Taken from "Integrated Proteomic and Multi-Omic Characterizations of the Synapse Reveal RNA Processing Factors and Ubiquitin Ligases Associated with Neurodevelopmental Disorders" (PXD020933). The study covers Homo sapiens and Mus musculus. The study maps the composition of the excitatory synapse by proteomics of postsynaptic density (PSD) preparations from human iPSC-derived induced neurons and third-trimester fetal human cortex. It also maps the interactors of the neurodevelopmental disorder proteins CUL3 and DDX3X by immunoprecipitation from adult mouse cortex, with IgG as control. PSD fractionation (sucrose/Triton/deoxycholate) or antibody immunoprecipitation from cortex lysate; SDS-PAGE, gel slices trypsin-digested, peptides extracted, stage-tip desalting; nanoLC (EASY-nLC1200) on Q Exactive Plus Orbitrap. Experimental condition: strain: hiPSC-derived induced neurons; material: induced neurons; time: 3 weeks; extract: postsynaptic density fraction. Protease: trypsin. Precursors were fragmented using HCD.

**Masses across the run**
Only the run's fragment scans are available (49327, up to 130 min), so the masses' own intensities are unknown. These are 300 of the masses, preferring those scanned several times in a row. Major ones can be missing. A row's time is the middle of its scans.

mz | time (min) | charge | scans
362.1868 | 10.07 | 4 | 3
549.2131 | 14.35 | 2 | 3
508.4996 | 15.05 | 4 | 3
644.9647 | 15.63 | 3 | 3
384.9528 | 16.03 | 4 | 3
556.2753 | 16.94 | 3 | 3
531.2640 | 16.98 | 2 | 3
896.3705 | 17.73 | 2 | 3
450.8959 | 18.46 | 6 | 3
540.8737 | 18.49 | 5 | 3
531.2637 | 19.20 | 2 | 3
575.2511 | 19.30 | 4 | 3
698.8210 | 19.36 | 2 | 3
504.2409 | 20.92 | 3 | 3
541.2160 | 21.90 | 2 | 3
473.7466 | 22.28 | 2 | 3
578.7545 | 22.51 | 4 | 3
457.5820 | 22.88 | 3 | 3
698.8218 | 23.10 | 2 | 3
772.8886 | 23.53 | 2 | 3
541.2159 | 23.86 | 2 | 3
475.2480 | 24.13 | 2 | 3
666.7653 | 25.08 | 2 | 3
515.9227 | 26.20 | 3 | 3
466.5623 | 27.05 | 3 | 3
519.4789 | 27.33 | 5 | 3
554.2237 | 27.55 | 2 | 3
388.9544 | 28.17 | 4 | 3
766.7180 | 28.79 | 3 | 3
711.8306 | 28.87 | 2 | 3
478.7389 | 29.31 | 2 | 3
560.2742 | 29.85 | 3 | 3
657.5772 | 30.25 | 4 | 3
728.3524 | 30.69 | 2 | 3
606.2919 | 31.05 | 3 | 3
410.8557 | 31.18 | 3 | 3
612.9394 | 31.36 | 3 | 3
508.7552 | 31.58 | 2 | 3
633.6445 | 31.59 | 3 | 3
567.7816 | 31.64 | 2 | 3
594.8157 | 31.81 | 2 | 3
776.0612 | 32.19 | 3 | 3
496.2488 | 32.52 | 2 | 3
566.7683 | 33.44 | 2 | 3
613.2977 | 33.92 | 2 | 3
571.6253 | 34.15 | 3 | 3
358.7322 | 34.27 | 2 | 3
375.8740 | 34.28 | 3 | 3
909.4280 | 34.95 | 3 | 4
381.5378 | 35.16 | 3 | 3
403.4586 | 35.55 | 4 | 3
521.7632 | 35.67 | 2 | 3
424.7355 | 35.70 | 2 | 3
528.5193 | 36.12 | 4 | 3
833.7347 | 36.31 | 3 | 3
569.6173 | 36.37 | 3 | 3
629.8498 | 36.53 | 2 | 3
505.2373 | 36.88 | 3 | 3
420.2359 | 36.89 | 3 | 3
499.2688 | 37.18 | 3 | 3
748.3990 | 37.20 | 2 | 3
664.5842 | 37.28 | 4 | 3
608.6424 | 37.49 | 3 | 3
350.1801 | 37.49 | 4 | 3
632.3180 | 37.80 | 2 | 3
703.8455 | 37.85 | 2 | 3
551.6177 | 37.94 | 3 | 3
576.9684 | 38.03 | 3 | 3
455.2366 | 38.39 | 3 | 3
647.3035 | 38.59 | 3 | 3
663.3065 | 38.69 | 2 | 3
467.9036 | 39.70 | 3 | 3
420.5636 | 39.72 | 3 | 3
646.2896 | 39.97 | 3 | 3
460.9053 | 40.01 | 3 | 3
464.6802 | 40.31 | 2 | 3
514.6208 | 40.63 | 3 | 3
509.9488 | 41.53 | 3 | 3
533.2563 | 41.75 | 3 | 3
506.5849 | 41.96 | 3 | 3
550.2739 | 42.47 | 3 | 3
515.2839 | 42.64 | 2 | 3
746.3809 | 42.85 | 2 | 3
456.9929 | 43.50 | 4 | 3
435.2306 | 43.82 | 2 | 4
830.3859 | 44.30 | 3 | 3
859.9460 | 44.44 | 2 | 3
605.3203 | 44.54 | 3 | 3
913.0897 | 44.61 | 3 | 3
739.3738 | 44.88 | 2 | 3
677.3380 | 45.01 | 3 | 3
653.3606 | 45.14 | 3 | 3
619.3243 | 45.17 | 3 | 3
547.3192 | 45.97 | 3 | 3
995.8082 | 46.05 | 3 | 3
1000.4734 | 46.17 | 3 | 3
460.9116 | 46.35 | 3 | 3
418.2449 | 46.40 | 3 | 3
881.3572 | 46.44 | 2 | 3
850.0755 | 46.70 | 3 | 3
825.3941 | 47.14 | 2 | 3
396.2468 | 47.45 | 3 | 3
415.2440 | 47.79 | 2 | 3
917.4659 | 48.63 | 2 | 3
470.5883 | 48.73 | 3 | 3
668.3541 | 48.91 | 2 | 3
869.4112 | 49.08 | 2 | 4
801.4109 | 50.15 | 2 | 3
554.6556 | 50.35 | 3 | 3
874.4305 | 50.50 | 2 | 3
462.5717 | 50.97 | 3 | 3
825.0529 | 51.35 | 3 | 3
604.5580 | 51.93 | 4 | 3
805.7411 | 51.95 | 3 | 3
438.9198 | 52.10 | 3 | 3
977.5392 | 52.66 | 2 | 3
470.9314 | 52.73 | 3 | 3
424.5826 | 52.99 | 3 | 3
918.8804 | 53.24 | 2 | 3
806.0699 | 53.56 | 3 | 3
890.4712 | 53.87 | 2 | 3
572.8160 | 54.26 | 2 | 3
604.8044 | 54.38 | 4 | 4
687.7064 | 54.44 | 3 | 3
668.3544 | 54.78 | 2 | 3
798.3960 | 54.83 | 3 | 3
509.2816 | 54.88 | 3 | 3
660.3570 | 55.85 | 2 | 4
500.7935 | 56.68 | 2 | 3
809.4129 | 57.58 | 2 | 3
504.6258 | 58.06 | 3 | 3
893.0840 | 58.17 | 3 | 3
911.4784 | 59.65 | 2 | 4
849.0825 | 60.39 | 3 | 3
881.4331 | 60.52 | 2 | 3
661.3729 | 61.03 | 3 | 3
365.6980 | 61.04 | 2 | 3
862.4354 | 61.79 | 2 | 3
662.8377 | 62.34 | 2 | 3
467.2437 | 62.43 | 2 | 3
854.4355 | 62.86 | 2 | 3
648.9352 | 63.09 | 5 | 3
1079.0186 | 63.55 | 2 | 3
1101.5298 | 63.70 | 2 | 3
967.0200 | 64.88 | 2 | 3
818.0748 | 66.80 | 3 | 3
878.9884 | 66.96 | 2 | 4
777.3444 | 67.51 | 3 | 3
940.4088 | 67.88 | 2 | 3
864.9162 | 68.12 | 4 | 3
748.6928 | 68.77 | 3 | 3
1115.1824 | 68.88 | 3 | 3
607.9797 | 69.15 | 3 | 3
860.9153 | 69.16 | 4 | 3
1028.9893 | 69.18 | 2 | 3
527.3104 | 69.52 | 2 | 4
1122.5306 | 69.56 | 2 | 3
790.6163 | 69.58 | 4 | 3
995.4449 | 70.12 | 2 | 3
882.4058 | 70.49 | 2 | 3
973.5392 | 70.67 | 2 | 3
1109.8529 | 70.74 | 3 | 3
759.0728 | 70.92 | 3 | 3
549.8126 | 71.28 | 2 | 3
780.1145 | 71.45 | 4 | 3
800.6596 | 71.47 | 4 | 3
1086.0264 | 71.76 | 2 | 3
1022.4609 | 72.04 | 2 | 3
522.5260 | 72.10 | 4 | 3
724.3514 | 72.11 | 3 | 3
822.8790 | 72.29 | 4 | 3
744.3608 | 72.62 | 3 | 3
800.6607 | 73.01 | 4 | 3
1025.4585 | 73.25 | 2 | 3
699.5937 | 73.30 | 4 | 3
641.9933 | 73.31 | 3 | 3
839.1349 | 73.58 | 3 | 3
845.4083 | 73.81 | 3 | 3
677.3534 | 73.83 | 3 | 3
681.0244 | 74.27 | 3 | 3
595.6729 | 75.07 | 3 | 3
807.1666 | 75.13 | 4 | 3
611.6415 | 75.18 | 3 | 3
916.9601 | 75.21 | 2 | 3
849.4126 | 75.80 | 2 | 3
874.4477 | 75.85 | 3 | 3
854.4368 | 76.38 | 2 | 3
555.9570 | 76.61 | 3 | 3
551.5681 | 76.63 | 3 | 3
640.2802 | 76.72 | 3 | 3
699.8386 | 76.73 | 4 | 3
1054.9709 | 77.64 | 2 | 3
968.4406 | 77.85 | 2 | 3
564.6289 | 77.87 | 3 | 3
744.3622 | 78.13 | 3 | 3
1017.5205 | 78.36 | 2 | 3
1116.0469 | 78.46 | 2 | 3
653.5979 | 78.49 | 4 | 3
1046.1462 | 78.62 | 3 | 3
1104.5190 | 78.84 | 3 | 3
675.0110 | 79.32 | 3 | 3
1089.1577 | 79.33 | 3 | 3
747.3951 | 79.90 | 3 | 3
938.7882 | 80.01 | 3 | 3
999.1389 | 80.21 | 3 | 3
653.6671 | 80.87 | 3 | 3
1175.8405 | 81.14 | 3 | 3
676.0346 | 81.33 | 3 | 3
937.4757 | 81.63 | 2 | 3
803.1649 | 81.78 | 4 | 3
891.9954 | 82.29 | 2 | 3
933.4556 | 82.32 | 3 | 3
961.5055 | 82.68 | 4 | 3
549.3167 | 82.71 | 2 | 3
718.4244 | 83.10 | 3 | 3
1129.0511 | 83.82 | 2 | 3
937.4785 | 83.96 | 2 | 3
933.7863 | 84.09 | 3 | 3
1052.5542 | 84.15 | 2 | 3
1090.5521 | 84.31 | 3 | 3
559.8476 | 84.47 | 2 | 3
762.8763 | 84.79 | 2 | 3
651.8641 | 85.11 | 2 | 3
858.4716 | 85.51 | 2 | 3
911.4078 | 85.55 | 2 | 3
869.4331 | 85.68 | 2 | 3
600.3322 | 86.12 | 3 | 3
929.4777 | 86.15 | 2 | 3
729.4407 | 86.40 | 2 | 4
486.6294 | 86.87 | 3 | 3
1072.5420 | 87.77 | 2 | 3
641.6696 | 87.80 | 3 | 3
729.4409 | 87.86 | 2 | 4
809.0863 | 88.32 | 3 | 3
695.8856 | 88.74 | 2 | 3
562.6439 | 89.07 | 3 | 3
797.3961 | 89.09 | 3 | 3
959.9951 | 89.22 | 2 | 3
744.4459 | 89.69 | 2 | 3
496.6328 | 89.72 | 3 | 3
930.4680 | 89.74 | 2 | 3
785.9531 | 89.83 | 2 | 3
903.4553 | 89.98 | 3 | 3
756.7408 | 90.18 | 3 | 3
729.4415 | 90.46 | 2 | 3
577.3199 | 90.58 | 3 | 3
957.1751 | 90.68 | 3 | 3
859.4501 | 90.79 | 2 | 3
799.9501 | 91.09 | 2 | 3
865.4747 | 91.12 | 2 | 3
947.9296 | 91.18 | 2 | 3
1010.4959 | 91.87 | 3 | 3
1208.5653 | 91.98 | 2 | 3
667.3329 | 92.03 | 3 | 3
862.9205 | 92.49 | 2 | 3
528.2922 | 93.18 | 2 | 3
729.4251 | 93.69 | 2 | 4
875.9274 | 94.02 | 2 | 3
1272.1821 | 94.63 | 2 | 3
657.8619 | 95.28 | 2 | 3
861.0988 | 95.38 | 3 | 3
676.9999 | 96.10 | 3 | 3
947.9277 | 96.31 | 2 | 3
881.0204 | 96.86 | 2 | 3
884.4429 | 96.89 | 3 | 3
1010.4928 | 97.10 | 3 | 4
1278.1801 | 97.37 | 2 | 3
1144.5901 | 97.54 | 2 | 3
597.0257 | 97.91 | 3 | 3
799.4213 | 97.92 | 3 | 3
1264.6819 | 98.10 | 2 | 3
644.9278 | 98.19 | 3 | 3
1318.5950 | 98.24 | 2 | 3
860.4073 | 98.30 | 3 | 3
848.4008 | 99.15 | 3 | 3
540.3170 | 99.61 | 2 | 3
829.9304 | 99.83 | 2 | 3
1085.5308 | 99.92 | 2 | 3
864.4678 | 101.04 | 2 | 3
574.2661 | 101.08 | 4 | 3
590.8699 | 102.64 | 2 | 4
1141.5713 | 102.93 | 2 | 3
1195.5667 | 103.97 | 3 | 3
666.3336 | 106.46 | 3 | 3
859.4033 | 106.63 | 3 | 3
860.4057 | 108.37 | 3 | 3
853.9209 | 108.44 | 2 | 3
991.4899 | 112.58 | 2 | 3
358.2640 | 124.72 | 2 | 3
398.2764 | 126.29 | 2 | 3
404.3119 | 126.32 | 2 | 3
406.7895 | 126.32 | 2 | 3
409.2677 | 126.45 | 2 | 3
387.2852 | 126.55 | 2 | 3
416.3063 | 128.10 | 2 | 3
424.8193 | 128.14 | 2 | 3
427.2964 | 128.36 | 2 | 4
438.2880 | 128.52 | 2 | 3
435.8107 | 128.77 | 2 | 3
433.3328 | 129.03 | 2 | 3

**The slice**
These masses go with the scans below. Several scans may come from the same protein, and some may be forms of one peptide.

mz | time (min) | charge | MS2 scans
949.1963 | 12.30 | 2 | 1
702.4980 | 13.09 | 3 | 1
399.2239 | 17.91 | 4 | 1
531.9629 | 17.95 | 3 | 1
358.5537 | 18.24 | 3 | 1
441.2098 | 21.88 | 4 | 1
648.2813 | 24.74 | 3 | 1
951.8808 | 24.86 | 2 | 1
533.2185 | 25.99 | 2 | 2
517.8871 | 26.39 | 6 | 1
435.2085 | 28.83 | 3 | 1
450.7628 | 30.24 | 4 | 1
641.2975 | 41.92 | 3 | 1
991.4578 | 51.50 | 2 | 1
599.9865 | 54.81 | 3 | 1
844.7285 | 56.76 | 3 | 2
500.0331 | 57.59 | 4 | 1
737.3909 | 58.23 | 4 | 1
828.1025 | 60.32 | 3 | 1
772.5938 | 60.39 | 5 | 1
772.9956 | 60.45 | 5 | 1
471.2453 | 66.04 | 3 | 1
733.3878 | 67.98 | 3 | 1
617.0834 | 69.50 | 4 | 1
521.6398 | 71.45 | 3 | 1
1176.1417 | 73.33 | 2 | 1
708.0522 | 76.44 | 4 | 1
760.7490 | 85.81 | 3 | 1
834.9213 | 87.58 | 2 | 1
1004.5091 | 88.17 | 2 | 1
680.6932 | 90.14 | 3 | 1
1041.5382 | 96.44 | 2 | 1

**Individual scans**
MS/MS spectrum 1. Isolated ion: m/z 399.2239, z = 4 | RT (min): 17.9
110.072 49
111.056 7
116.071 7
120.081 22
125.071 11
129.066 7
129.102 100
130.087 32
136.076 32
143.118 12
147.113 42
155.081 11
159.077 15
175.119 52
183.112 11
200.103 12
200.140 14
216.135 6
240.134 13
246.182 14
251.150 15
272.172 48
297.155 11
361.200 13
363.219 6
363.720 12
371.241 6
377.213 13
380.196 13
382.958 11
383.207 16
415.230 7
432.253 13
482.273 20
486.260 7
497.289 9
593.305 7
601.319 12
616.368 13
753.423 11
What each peak is: 147.113 (y1), 246.182 (y2), 616.368 (y5), 753.423 (y6), 377.213 (y6²⁺), 216.135 (b2), 415.230 (b4), 129.102 (y1-H2O), 130.087 (y1-NH3), 486.260 (y4-NH3), 110.072 (H immonium)
Potential peptides: {"KSQAQAQVHLQEVK": "good"}

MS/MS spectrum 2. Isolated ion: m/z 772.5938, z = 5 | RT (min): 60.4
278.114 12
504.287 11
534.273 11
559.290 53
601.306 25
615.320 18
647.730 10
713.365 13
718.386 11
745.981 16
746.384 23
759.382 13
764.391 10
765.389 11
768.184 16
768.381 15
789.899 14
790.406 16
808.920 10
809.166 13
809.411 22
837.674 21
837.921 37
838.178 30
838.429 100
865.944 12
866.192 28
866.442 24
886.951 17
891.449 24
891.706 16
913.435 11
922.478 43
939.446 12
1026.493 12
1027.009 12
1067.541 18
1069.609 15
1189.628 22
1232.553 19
What each peak is: 746.384 (y14²⁺), 789.899 (y15²⁺), 838.429 (y16²⁺), 559.290 (y16³⁺), 922.478 (y18²⁺), 615.320 (y18³⁺), 1189.628 (b11), 886.951 (b16²⁺), 790.406 (y15²⁺+i)
Potential peptides: {"GLGQSYIDKVQPEVEELEPAPSGPGQQVADKHELGR at M+1": "tentative"}

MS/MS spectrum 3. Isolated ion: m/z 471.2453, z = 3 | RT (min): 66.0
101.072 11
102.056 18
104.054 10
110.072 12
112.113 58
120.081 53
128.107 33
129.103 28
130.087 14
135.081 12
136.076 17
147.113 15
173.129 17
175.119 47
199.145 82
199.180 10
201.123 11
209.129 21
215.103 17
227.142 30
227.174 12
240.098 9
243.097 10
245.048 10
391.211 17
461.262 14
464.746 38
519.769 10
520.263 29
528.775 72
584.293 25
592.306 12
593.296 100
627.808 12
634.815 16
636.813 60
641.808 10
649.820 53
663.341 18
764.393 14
What each peak is: 175.119 (y1), 391.211 (y6²⁺), 464.746 (y7²⁺), 528.775 (y8²⁺), 593.296 (y9²⁺), 636.813 (y10²⁺), 227.142 (b2), 461.262 (y3-NH3), 592.306 (y4-NH3), 663.341 (y5-NH3), 764.393 (y6-NH3), 519.769 (y8-H2O²⁺), 520.263 (y8-NH3²⁺), 584.293 (y9-H2O²⁺), 627.808 (y10-H2O²⁺), 209.129 (b2-H2O), 112.113 (a1), 199.145 (a2), 101.072 (Q immonium), 102.056 (E immonium), 104.054 (M immonium), 120.081 (F immonium)
Potential peptides: {"(+26)-ISEQFTAMFRR": "good"}

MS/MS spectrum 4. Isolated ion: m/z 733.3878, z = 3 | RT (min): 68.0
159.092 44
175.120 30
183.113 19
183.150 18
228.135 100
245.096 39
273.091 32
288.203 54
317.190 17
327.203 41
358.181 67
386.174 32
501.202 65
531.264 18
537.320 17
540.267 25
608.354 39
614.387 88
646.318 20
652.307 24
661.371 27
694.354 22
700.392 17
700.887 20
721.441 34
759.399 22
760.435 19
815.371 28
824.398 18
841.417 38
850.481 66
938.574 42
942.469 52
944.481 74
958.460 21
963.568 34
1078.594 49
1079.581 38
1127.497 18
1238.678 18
What each peak is: 614.387 (y5), 938.574 (y8), 1238.678 (y11), 228.135 (b2), 327.203 (b3)
Potential peptides: {"INVLEDFEGENPQVPKLEK": "good"}

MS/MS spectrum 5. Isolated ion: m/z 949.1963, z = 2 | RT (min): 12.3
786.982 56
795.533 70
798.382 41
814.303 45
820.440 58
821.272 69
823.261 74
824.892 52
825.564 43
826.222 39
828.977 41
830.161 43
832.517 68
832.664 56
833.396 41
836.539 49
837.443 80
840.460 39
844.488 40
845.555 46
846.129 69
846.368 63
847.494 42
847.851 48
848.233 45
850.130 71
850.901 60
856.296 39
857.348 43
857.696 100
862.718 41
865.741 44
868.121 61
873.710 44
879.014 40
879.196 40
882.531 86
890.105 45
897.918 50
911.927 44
What each peak is: nothing assigned
Potential peptides: no confident match

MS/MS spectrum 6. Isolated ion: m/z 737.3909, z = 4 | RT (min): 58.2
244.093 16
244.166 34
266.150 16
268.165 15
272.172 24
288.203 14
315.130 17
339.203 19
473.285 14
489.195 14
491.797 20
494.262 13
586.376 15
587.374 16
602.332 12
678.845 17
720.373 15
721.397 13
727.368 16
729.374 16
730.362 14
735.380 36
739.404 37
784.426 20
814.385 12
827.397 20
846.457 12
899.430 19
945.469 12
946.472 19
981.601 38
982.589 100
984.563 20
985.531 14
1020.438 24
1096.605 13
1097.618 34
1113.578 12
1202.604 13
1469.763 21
What each peak is: 244.166 (y2), 784.426 (y7), 1113.578 (y10), 739.404 (y14²⁺), 1202.604 (b13), 678.845 (b15²⁺), 1469.763 (b16), 735.380 (b16²⁺), 266.150 (internal PPA), 268.165 (internal PGI), 339.203 (internal APGI), 494.262 (internal PPAVE)
Potential peptides: {"GKDAASSTKVDAAPGIPPAVESIQDSPLPK": "tentative"}

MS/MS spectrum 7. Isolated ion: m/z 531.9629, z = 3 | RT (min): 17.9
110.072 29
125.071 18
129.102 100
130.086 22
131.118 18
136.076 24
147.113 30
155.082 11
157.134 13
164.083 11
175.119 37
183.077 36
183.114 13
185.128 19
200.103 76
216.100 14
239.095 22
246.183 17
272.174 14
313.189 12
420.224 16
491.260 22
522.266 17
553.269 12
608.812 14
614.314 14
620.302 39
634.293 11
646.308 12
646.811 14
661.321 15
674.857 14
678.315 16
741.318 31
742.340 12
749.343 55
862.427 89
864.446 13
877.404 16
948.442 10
What each peak is: 147.113 (y1), 246.183 (y2), 614.314 (b6), 674.857 (b12²⁺), 129.102 (y1-H2O), 130.086 (y1-NH3), 110.072 (H immonium)
Potential peptides: {"KSQAQAQVHLQEVK": "tentative"}

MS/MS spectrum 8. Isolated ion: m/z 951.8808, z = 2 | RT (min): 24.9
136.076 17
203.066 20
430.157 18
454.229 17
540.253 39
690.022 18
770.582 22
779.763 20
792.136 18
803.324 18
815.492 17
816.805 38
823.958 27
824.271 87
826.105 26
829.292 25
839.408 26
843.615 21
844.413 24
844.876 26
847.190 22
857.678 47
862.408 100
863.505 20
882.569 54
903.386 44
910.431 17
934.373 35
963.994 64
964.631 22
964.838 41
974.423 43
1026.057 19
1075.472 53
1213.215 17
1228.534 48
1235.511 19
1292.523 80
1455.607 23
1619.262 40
What each peak is: 454.229 (y4), 903.386 (y8), 974.423 (y9), 1075.472 (y10), 1235.511 (y11), 1292.523 (y12), 203.066 (b2), 910.431 (y9-CH4SO), 1228.534 (y12-CH4SO), 430.157 (b5-H2O), 136.076 (Y immonium)
Potential peptides: {"SDSGTYGC(cam)TATSNM(ox)GSYK": "good"}

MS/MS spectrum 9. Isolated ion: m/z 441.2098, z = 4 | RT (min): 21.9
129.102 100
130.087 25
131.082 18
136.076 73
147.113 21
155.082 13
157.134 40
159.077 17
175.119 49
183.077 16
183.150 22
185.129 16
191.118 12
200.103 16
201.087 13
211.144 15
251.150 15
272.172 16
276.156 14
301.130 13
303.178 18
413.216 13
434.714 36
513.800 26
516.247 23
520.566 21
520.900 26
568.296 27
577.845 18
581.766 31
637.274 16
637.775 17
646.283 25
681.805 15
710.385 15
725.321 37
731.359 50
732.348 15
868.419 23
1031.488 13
What each peak is: 175.119 (y1), 303.178 (y2), 568.296 (y4), 731.359 (y5), 868.419 (y6), 434.714 (y6²⁺), 1031.488 (y7), 516.247 (y7²⁺), 581.766 (y8²⁺), 646.283 (y9²⁺), 681.805 (y10²⁺), 725.321 (y11²⁺), 185.129 (b2), 637.775 (y9-NH3²⁺), 157.134 (a2), 131.082 (internal SA-CO), 159.077 (internal SA), 183.077 (internal AE-H2O), 200.103 (internal AQ), 201.087 (internal AE), 301.130 (internal YH), 136.076 (Y immonium)
Potential peptides: {"LAQSAEMYHYQHQR": "firm"}

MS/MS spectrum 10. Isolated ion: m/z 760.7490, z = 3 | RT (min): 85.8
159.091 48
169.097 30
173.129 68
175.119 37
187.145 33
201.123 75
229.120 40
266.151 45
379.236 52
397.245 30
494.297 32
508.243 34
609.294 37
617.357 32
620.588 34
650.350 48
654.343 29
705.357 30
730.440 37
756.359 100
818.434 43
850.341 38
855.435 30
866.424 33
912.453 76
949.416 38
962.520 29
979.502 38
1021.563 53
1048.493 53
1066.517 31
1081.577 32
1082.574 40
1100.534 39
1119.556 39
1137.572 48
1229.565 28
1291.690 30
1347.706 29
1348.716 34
What each peak is: 397.245 (y4), 494.297 (y5), 866.424 (b8), 979.502 (b9), 1137.572 (b11), 1347.706 (b13), 379.236 (y4-H2O), 650.350 (y7-H2O), 818.434 (y9-H2O), 1119.556 (b11-H2O), 266.151 (internal PAP), 1348.716 (b13+i)
Potential peptides: {"NPLFDHAALSAPLPAPSSPPALP": "good"}

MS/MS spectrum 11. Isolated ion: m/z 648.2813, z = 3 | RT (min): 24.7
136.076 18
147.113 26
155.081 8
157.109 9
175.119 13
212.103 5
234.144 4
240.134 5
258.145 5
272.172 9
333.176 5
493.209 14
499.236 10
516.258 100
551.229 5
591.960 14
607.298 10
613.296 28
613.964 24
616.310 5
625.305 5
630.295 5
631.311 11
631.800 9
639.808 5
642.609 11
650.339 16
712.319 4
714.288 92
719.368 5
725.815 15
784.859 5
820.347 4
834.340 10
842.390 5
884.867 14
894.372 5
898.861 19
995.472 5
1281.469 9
What each peak is: 147.113 (y1), 333.176 (y3), 493.209 (y4), 551.229 (y8²⁺), 714.288 (y11²⁺), 516.258 (b4), 725.815 (b11²⁺), 834.340 (b13²⁺), 898.861 (b14²⁺), 258.145 (y2-H2O), 884.867 (y14-H2O²⁺), 499.236 (b4-NH3), 642.609 (p-NH3³⁺), 212.103 (internal PN), 136.076 (Y immonium)
Potential peptides: {"RPFDPNDRC(cam)YEC(cam)GEK": "good"}

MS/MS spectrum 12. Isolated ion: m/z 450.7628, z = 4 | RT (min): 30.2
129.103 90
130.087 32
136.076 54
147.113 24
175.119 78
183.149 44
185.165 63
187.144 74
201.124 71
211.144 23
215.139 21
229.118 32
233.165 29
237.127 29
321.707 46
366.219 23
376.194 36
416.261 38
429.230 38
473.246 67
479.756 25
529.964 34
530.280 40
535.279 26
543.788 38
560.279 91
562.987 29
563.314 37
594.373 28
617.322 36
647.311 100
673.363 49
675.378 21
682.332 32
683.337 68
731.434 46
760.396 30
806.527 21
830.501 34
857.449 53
What each peak is: 175.119 (y1), 376.194 (y3), 473.246 (y4), 237.127 (y4²⁺), 560.279 (y5), 647.311 (y6), 760.396 (y7), 857.449 (y8), 429.230 (y8²⁺), 529.964 (y14³⁺), 562.987 (y15³⁺), 594.373 (b5), 806.527 (b7), 185.165 (a2)
Potential peptides: {"LVQRPVIHPLSSPSNR": "firm"}

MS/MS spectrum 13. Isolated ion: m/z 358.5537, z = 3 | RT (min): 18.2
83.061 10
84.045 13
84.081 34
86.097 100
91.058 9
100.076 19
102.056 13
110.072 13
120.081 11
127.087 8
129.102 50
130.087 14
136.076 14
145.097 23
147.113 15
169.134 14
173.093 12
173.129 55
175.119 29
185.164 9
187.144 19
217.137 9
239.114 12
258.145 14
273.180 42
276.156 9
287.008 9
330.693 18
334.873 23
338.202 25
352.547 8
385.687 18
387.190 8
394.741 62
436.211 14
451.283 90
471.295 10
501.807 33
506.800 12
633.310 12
What each peak is: 175.119 (y1), 273.180 (y4²⁺), 394.741 (y6²⁺), 451.283 (y7²⁺), 173.093 (b2), 145.097 (a2), 352.547 (p-H2O³⁺), 84.081 (K-NH3 immonium), 86.097 (L/I immonium)
Potential peptides: {"TALDKTLRR": "good"}

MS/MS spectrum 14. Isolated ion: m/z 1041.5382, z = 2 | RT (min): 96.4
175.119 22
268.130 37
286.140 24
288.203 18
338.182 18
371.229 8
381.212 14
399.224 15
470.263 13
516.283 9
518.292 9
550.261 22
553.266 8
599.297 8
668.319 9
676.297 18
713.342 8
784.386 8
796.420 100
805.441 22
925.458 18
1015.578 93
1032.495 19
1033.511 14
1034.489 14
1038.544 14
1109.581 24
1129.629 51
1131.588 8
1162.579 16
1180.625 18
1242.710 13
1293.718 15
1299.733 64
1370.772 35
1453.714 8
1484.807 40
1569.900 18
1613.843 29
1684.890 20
What each peak is: 796.420 (y7), 925.458 (y8), 1038.544 (y9), 1109.581 (y10), 1180.625 (y11), 1293.718 (y12), 676.297 (b6)
Potential peptides: {"NVFDEAILAALEPPETQPK": "good"}

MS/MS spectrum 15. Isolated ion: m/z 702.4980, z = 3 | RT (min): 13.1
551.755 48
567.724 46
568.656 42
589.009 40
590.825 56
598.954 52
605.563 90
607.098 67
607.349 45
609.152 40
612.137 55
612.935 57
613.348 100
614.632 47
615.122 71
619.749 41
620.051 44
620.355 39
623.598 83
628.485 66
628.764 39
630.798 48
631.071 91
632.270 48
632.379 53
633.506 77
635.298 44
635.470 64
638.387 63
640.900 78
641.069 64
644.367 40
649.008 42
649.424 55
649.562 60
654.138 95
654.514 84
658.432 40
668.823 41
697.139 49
What each peak is: nothing assigned
Potential peptides: unknown

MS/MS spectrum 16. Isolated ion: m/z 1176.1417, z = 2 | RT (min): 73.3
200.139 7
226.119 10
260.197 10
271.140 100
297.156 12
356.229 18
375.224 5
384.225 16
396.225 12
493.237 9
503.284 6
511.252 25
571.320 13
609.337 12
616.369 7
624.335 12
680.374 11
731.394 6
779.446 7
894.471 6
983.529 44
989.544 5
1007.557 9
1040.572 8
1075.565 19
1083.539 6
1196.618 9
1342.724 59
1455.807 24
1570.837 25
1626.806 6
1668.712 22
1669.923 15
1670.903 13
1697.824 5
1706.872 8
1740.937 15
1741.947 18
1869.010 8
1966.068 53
What each peak is: nothing assigned
Potential peptides: none found

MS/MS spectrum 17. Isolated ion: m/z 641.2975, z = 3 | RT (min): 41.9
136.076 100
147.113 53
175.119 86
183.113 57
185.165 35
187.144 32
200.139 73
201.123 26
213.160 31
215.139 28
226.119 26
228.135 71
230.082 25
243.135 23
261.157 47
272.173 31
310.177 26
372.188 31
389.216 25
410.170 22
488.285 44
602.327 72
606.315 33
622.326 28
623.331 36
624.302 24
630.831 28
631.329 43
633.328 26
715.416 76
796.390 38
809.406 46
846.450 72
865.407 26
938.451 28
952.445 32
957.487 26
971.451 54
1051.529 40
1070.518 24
What each peak is: 147.113 (y1), 261.157 (y2), 389.216 (y3), 488.285 (y4), 602.327 (y5), 715.416 (y6), 846.450 (y7), 410.170 (b7²⁺), 372.188 (y3-NH3), 957.487 (y8-NH3)
Potential peptides: {"M(ox)SMKEVD(-h2o)EQMLNVQNK": "speculative", "MSM(ox)KE(-h2o)VDEQMLNVQNK": "speculative", "M(ox)S(-h2o)MKEVDEQMLNVQNK": "speculative", "M(ox)SMKE(-h2o)VDEQMLNVQNK": "speculative"}

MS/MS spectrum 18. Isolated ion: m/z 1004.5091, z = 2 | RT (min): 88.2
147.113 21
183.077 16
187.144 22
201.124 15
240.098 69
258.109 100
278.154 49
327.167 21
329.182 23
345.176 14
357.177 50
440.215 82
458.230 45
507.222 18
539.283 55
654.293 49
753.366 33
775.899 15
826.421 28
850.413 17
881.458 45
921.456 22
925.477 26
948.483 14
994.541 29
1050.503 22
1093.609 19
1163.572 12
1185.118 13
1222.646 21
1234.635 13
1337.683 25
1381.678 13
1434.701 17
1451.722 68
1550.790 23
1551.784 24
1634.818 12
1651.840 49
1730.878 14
What each peak is: 147.113 (y1), 278.154 (y2), 507.222 (y4), 654.293 (y5), 753.366 (y6), 881.458 (y7), 994.541 (y8), 1093.609 (y9), 1222.646 (y10), 1337.683 (y11), 1451.722 (y12), 1550.790 (y13), 775.899 (y13²⁺), 1651.840 (y14), 826.421 (y14²⁺), 258.109 (b3), 357.177 (b4), 458.230 (b5), 1434.701 (y12-NH3), 1634.818 (y14-NH3), 183.077 (b2-H2O), 240.098 (b3-H2O), 440.215 (b5-H2O), 539.283 (b6-H2O), 329.182 (a4), 201.124 (internal VT), 345.176 (internal SGVT), 1551.784 (y13+i)
Potential peptides: {"(ac)-ASGVTVNDEVIKVFNDMK": "firm"}

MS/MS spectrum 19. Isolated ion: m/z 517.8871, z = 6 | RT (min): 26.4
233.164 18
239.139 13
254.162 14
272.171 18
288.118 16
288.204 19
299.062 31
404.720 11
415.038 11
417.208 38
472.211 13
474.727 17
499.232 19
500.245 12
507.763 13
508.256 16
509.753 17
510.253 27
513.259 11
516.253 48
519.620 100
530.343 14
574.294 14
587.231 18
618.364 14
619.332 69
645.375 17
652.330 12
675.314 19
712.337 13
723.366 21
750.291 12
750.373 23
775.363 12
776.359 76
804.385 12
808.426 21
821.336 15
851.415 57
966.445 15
What each peak is: 472.211 (y3), 587.231 (y4), 750.291 (y5), 821.336 (y6), 254.162 (b2), 516.253 (b4), 499.232 (b4-NH3)
Potential peptides: {"RPFDPNDRC(cam)YEC(cam)GEKGHYAYDC(cam)HR": "good"}

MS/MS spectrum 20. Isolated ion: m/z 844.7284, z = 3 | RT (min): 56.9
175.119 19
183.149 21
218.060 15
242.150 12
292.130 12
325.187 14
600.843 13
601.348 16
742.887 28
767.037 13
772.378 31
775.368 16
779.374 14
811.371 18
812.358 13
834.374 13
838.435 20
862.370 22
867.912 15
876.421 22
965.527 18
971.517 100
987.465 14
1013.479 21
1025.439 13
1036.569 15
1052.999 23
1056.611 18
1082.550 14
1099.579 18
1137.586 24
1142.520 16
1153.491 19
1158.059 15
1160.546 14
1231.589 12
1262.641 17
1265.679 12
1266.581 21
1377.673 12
What each peak is: 175.119 (y1), 775.368 (y8), 876.421 (y9), 1013.479 (y10), 1160.546 (y11), 1231.589 (y12), 811.371 (y15²⁺), 867.912 (y16²⁺), 1052.999 (y19²⁺), 1158.059 (y21²⁺), 772.378 (y21³⁺), 218.060 (b2), 1142.520 (y11-H2O), 987.465 (y18-NH3²⁺), 325.187 (internal PLN)
Potential peptides: {"GC(cam)PLNQQIDFQAFHTNAEGTGAR": "good"}
Looks chimeric with: IGAADYQPTEQDILR (2+), giving 242.150 (b3), 971.517 (y8), 1099.579 (y9), 1262.641 (y10), 1377.673 (y11)

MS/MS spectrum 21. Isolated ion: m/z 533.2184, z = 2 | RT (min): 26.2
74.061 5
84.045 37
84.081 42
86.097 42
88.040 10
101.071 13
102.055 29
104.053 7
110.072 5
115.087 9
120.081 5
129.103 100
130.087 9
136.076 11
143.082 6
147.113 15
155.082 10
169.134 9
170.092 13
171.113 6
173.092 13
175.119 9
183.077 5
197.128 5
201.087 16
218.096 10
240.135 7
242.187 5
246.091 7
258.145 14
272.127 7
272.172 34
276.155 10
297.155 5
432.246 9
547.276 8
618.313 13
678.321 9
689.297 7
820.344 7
What each peak is: 175.119 (y1), 272.172 (y2), 689.297 (y6), 820.344 (y7), 246.091 (b2), 218.096 (a2), 88.040 (D immonium), 104.053 (M immonium)
Potential peptides: {"NMMAAC(cam)DPR": "good"}

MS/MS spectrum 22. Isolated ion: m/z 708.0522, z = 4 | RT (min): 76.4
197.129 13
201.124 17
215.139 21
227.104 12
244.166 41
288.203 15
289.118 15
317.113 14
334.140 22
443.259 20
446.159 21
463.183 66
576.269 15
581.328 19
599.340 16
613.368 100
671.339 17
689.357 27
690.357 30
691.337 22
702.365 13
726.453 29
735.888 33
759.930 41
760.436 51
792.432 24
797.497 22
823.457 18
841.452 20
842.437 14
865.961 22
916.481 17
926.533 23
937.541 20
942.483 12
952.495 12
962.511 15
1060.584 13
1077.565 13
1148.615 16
What each peak is: nothing assigned
Potential peptides: unidentified

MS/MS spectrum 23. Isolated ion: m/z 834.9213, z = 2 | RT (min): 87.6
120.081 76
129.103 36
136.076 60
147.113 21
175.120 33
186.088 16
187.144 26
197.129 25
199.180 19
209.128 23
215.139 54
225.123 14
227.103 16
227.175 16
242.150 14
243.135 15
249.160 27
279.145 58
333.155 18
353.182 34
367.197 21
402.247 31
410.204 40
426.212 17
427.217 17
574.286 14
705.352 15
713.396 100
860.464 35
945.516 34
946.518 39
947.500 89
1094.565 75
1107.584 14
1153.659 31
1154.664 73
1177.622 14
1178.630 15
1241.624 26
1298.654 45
What each peak is: 175.120 (y1), 402.247 (y3), 713.396 (y6), 860.464 (y7), 947.500 (y8), 1094.565 (y9), 1241.624 (y10), 1298.654 (y11), 243.135 (b2), 705.352 (y12-NH3²⁺), 225.123 (b2-H2O), 353.182 (b3-H2O), 410.204 (b4-H2O), 215.139 (a2), 186.088 (internal QG), 197.129 (internal PV), 242.150 (internal IQ), 333.155 (internal QGF), 120.081 (F immonium)
Potential peptides: {"EIQGFFSFPVDNLR": "firm"}

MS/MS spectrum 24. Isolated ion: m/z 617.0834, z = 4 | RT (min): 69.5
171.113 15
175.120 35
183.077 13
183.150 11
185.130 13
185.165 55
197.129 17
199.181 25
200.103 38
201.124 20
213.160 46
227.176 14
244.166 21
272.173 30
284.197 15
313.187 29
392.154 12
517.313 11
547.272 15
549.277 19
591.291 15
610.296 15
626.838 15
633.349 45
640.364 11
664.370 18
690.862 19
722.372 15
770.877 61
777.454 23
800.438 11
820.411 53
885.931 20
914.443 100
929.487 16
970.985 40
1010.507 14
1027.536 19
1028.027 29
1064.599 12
What each peak is: 175.120 (y1), 549.277 (y4), 633.349 (y10²⁺), 690.862 (y11²⁺), 770.877 (y12²⁺), 820.411 (y13²⁺), 547.272 (y13³⁺), 885.931 (y14²⁺), 914.443 (y15²⁺), 970.985 (y16²⁺), 213.160 (b2), 284.197 (b3), 185.165 (a2), 171.113 (internal LG), 185.130 (internal LA), 199.181 (internal LL-CO), 200.103 (internal AQ), 227.176 (internal LL), 313.187 (internal LAQ)
Potential peptides: {"VLAQLLGMVC(cam)DVRPQVHPNYR": "good"}

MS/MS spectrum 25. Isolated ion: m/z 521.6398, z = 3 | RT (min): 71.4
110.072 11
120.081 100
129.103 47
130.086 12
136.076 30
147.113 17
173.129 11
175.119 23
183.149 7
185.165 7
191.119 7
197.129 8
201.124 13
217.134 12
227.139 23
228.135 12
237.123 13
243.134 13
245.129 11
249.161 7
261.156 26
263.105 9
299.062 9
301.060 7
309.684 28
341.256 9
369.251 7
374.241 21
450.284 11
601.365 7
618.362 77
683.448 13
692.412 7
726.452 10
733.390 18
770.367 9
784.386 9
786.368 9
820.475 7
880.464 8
What each peak is: 147.113 (y1), 261.156 (y3), 374.241 (y4), 618.362 (y6), 309.684 (y6²⁺), 733.390 (y7), 880.464 (y8), 341.256 (b3), 683.448 (b7), 129.103 (y1-H2O), 130.086 (y1-NH3), 217.134 (internal PF-CO), 228.135 (internal LGG), 245.129 (internal PF), 263.105 (internal FD), 120.081 (F immonium)
Potential peptides: {"LKVLGTAFDPFLGGK": "firm"}

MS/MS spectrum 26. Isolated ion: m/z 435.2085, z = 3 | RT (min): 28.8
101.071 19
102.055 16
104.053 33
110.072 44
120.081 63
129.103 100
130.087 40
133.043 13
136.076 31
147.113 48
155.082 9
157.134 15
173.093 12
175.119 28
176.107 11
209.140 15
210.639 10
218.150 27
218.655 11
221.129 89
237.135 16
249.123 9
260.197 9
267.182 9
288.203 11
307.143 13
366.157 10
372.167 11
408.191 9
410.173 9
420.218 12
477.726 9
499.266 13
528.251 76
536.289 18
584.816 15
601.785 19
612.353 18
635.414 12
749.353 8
What each peak is: 147.113 (y1), 307.143 (y2), 408.191 (y3), 420.218 (y6²⁺), 477.726 (y7²⁺), 528.251 (y8²⁺), 601.785 (y9²⁺), 249.123 (b2), 129.103 (y1-H2O), 130.087 (y1-NH3), 221.129 (a2), 101.071 (Q immonium), 120.081 (F immonium), 133.043 (C(cam) immonium)
Potential peptides: {"TFTDRFQTC(cam)K": "firm"}

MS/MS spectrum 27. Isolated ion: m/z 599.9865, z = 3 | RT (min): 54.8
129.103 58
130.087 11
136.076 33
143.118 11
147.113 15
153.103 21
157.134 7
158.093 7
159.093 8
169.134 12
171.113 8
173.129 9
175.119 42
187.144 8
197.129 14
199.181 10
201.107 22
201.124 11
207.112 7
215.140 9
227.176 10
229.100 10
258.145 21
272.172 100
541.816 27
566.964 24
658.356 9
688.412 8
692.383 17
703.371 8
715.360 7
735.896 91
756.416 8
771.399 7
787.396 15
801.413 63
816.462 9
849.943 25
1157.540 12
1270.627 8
What each peak is: 175.119 (y1), 756.416 (y6), 541.816 (y9²⁺), 692.383 (y12²⁺), 735.896 (y13²⁺), 801.413 (y14²⁺), 849.943 (y15²⁺), 566.964 (y15³⁺), 197.129 (b2), 158.093 (y1-NH3), 169.134 (a2), 159.093 (W immonium)
Potential peptides: {"VPMSSVDLGRPVQAWR": "good"}

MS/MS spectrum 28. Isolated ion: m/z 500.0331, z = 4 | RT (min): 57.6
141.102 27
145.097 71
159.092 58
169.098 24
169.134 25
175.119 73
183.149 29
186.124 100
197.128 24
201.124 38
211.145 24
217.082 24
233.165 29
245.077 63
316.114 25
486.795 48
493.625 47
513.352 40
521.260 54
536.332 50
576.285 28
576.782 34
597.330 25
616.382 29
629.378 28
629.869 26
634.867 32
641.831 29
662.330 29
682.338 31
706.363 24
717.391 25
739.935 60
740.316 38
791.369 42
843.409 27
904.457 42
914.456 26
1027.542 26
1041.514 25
What each peak is: nothing assigned
Potential peptides: unidentified

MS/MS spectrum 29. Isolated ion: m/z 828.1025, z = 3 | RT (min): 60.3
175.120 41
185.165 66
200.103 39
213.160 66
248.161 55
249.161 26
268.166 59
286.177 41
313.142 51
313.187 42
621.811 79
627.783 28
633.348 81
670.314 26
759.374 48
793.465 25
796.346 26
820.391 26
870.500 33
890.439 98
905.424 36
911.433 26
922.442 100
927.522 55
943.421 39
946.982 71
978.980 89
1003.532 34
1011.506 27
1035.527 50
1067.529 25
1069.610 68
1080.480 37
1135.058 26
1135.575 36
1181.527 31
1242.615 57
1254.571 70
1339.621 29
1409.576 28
What each peak is: 175.120 (y1), 633.348 (y10²⁺), 922.442 (y15²⁺), 978.980 (y16²⁺), 1035.527 (y17²⁺), 213.160 (b2), 890.439 (y15-CH4SO²⁺), 946.982 (y16-CH4SO²⁺), 1003.532 (y17-CH4SO²⁺), 185.165 (a2), 313.187 (internal LAQ)
Potential peptides: {"VLAQLLGM(ox)VC(cam)DVRPQVHPNYR at M+1": "good"}

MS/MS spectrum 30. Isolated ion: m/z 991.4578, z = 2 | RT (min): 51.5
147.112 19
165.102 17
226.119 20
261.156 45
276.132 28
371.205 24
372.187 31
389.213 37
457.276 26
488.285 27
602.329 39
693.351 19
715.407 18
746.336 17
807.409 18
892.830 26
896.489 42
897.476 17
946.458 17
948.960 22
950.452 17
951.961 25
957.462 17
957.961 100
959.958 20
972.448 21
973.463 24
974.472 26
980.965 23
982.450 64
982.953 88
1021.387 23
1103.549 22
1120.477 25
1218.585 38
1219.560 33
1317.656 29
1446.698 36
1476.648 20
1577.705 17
What each peak is: 147.112 (y1), 261.156 (y2), 389.213 (y3), 488.285 (y4), 602.329 (y5), 715.407 (y6), 1103.549 (y9), 1218.585 (y10), 1317.656 (y11), 1446.698 (y12), 371.205 (y3-H2O), 372.187 (y3-NH3), 746.336 (b6-H2O), 982.450 (p-H2O²⁺), 982.953 (p-NH3²⁺)
Potential peptides: {"(ac)-M(ox)SMKEVDEQMLNVQNK": "fair", "(ac)-MSM(ox)KEVDEQMLNVQNK": "speculative"}

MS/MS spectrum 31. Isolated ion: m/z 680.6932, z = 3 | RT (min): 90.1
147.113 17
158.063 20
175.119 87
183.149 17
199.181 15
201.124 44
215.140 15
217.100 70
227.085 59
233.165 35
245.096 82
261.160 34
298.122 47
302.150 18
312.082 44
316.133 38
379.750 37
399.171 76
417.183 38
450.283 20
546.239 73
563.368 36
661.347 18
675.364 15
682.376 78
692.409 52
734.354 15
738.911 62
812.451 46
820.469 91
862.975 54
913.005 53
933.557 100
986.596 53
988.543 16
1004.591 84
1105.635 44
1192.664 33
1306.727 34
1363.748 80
What each peak is: 175.119 (y1), 450.283 (y3), 563.368 (y4), 692.409 (y5), 820.469 (y6), 933.557 (y7), 1004.591 (y8), 1105.635 (y9), 1192.664 (y10), 1306.727 (y11), 1363.748 (y12), 682.376 (y12²⁺), 738.911 (y13²⁺), 812.451 (y14²⁺), 862.975 (y15²⁺), 158.063 (b1), 245.096 (b2), 316.133 (b3), 417.183 (b4), 734.354 (b7), 986.596 (y8-H2O), 227.085 (b2-H2O), 298.122 (b3-H2O), 399.171 (b4-H2O), 546.239 (b5-H2O), 217.100 (a2), 233.165 (internal FI-CO), 261.160 (internal FI)
Potential peptides: {"(+26)-MSATFIGNSTAIQELFKR": "good"}

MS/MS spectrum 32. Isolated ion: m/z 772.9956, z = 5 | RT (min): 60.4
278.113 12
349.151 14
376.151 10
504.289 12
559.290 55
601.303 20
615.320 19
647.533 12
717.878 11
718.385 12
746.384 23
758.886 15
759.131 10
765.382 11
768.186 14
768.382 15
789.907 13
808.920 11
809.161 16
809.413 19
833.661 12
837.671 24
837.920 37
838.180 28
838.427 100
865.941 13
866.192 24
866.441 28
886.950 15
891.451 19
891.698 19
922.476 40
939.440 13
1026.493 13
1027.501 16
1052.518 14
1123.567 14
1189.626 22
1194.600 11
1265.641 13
What each peak is: 717.878 (y13²⁺), 746.384 (y14²⁺), 789.907 (y15²⁺), 838.427 (y16²⁺), 559.290 (y16³⁺), 922.476 (y18²⁺), 615.320 (y18³⁺), 1189.626 (b11), 886.950 (b16²⁺), 718.385 (y13²⁺+i)
Potential peptides: {"GLGQSYIDKVQPEVEELEPAPSGPGQQVADKHELGR at M+3": "tentative"}

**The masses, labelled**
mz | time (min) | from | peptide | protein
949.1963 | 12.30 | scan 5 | unlabelled | -
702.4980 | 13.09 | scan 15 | unlabelled | -
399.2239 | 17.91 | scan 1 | KSQAQAQVHLQEVK | SYT5
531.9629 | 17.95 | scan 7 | KSQAQAQVHLQEVK (uncertain) | SYT5, if the peptide is right
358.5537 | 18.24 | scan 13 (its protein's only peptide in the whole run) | TALDKTLRR | Or8a1 (rests on one peptide)
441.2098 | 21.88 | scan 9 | LAQSAEMYHYQHQR | NPDC1
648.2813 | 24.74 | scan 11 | RPFDPNDRC(cam)YEC(cam)GEK | SRSF7
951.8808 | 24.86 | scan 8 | SDSGTYGC(cam)TATSNM(ox)GSYK | CADM3
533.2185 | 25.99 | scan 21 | NMMAAC(cam)DPR | TUBB4B (or a close relative)
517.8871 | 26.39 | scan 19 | RPFDPNDRC(cam)YEC(cam)GEKGHYAYDC(cam)HR | SRSF7
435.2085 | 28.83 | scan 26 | TFTDRFQTC(cam)K | RGMA
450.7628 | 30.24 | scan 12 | LVQRPVIHPLSSPSNR | CASTOR2
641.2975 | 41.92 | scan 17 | M(ox)SMKEVD(-h2o)EQMLNVQNK (only a guess) | TUBB4B (or a close relative), if the peptide is right
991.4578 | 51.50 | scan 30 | (ac)-M(ox)SMKEVDEQMLNVQNK (site uncertain) | TUBB4B (or a close relative)
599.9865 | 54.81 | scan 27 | VPMSSVDLGRPVQAWR | SYT5
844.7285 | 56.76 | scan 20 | GC(cam)PLNQQIDFQAFHTNAEGTGAR | RGMA
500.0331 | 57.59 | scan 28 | unlabelled | -
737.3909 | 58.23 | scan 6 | GKDAASSTKVDAAPGIPPAVESIQDSPLPK (uncertain) | TBCC, if the peptide is right
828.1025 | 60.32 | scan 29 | VLAQLLGM(ox)VC(cam)DVRPQVHPNYR at M+1 | ATP6V1G2
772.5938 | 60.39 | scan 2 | GLGQSYIDKVQPEVEELEPAPSGPGQQVADKHELGR at M+1 (uncertain) | SYT5, if the peptide is right
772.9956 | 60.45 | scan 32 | GLGQSYIDKVQPEVEELEPAPSGPGQQVADKHELGR at M+3 (uncertain) | SYT5, if the peptide is right
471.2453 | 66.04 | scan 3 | (+26)-ISEQFTAMFRR | TUBB4B (or a close relative)
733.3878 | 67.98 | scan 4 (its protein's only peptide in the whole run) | INVLEDFEGENPQVPKLEK | EFNA3 (rests on one peptide)
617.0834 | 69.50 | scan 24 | VLAQLLGMVC(cam)DVRPQVHPNYR | ATP6V1G2
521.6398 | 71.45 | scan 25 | LKVLGTAFDPFLGGK | HSPH1
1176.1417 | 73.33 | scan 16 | unlabelled | -
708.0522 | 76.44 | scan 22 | unlabelled | -
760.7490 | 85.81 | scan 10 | NPLFDHAALSAPLPAPSSPPALP | NPDC1
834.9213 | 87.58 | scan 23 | EIQGFFSFPVDNLR | PRPSAP1
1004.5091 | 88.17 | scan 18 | (ac)-ASGVTVNDEVIKVFNDMK | CFL2
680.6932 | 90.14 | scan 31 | (+26)-MSATFIGNSTAIQELFKR | TUBB4B (or a close relative)
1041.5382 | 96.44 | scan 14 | NVFDEAILAALEPPETQPK | a variant or close relative of CDC42

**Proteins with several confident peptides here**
- Scans 1 and 27: 2 peptides of Synaptotagmin-5 (SYT5, O00445). These scans cover residues 62-75 and 212-227 of its 386 residues. Scans 2, 7 and 32 may belong here too.
- Scans 3, 21, 30 and 31: 4 peptides of Tubulin beta-4B chain (TUBB4B, P68371). These scans cover residues 298-306, 321-336 and 363-391 of its 445 residues. Each could also come from a close relative. Scan 17 may belong here too.
- Scans 9 and 10: 2 peptides of Neural proliferation differentiation and control protein 1 (NPDC1, Q9NQX5). These scans cover residues 242-255 and 303-325 of its 325 residues.
- Scans 11 and 19: 2 peptides of Serine/arginine-rich splicing factor 7 (SRSF7, Q16629). These scans cover residues 98-121 of its 238 residues.
- Scans 20 and 26: 2 peptides of Repulsive guidance molecule A (RGMA, Q96B86). These scans cover residues 173-182 and 318-340 of its 450 residues.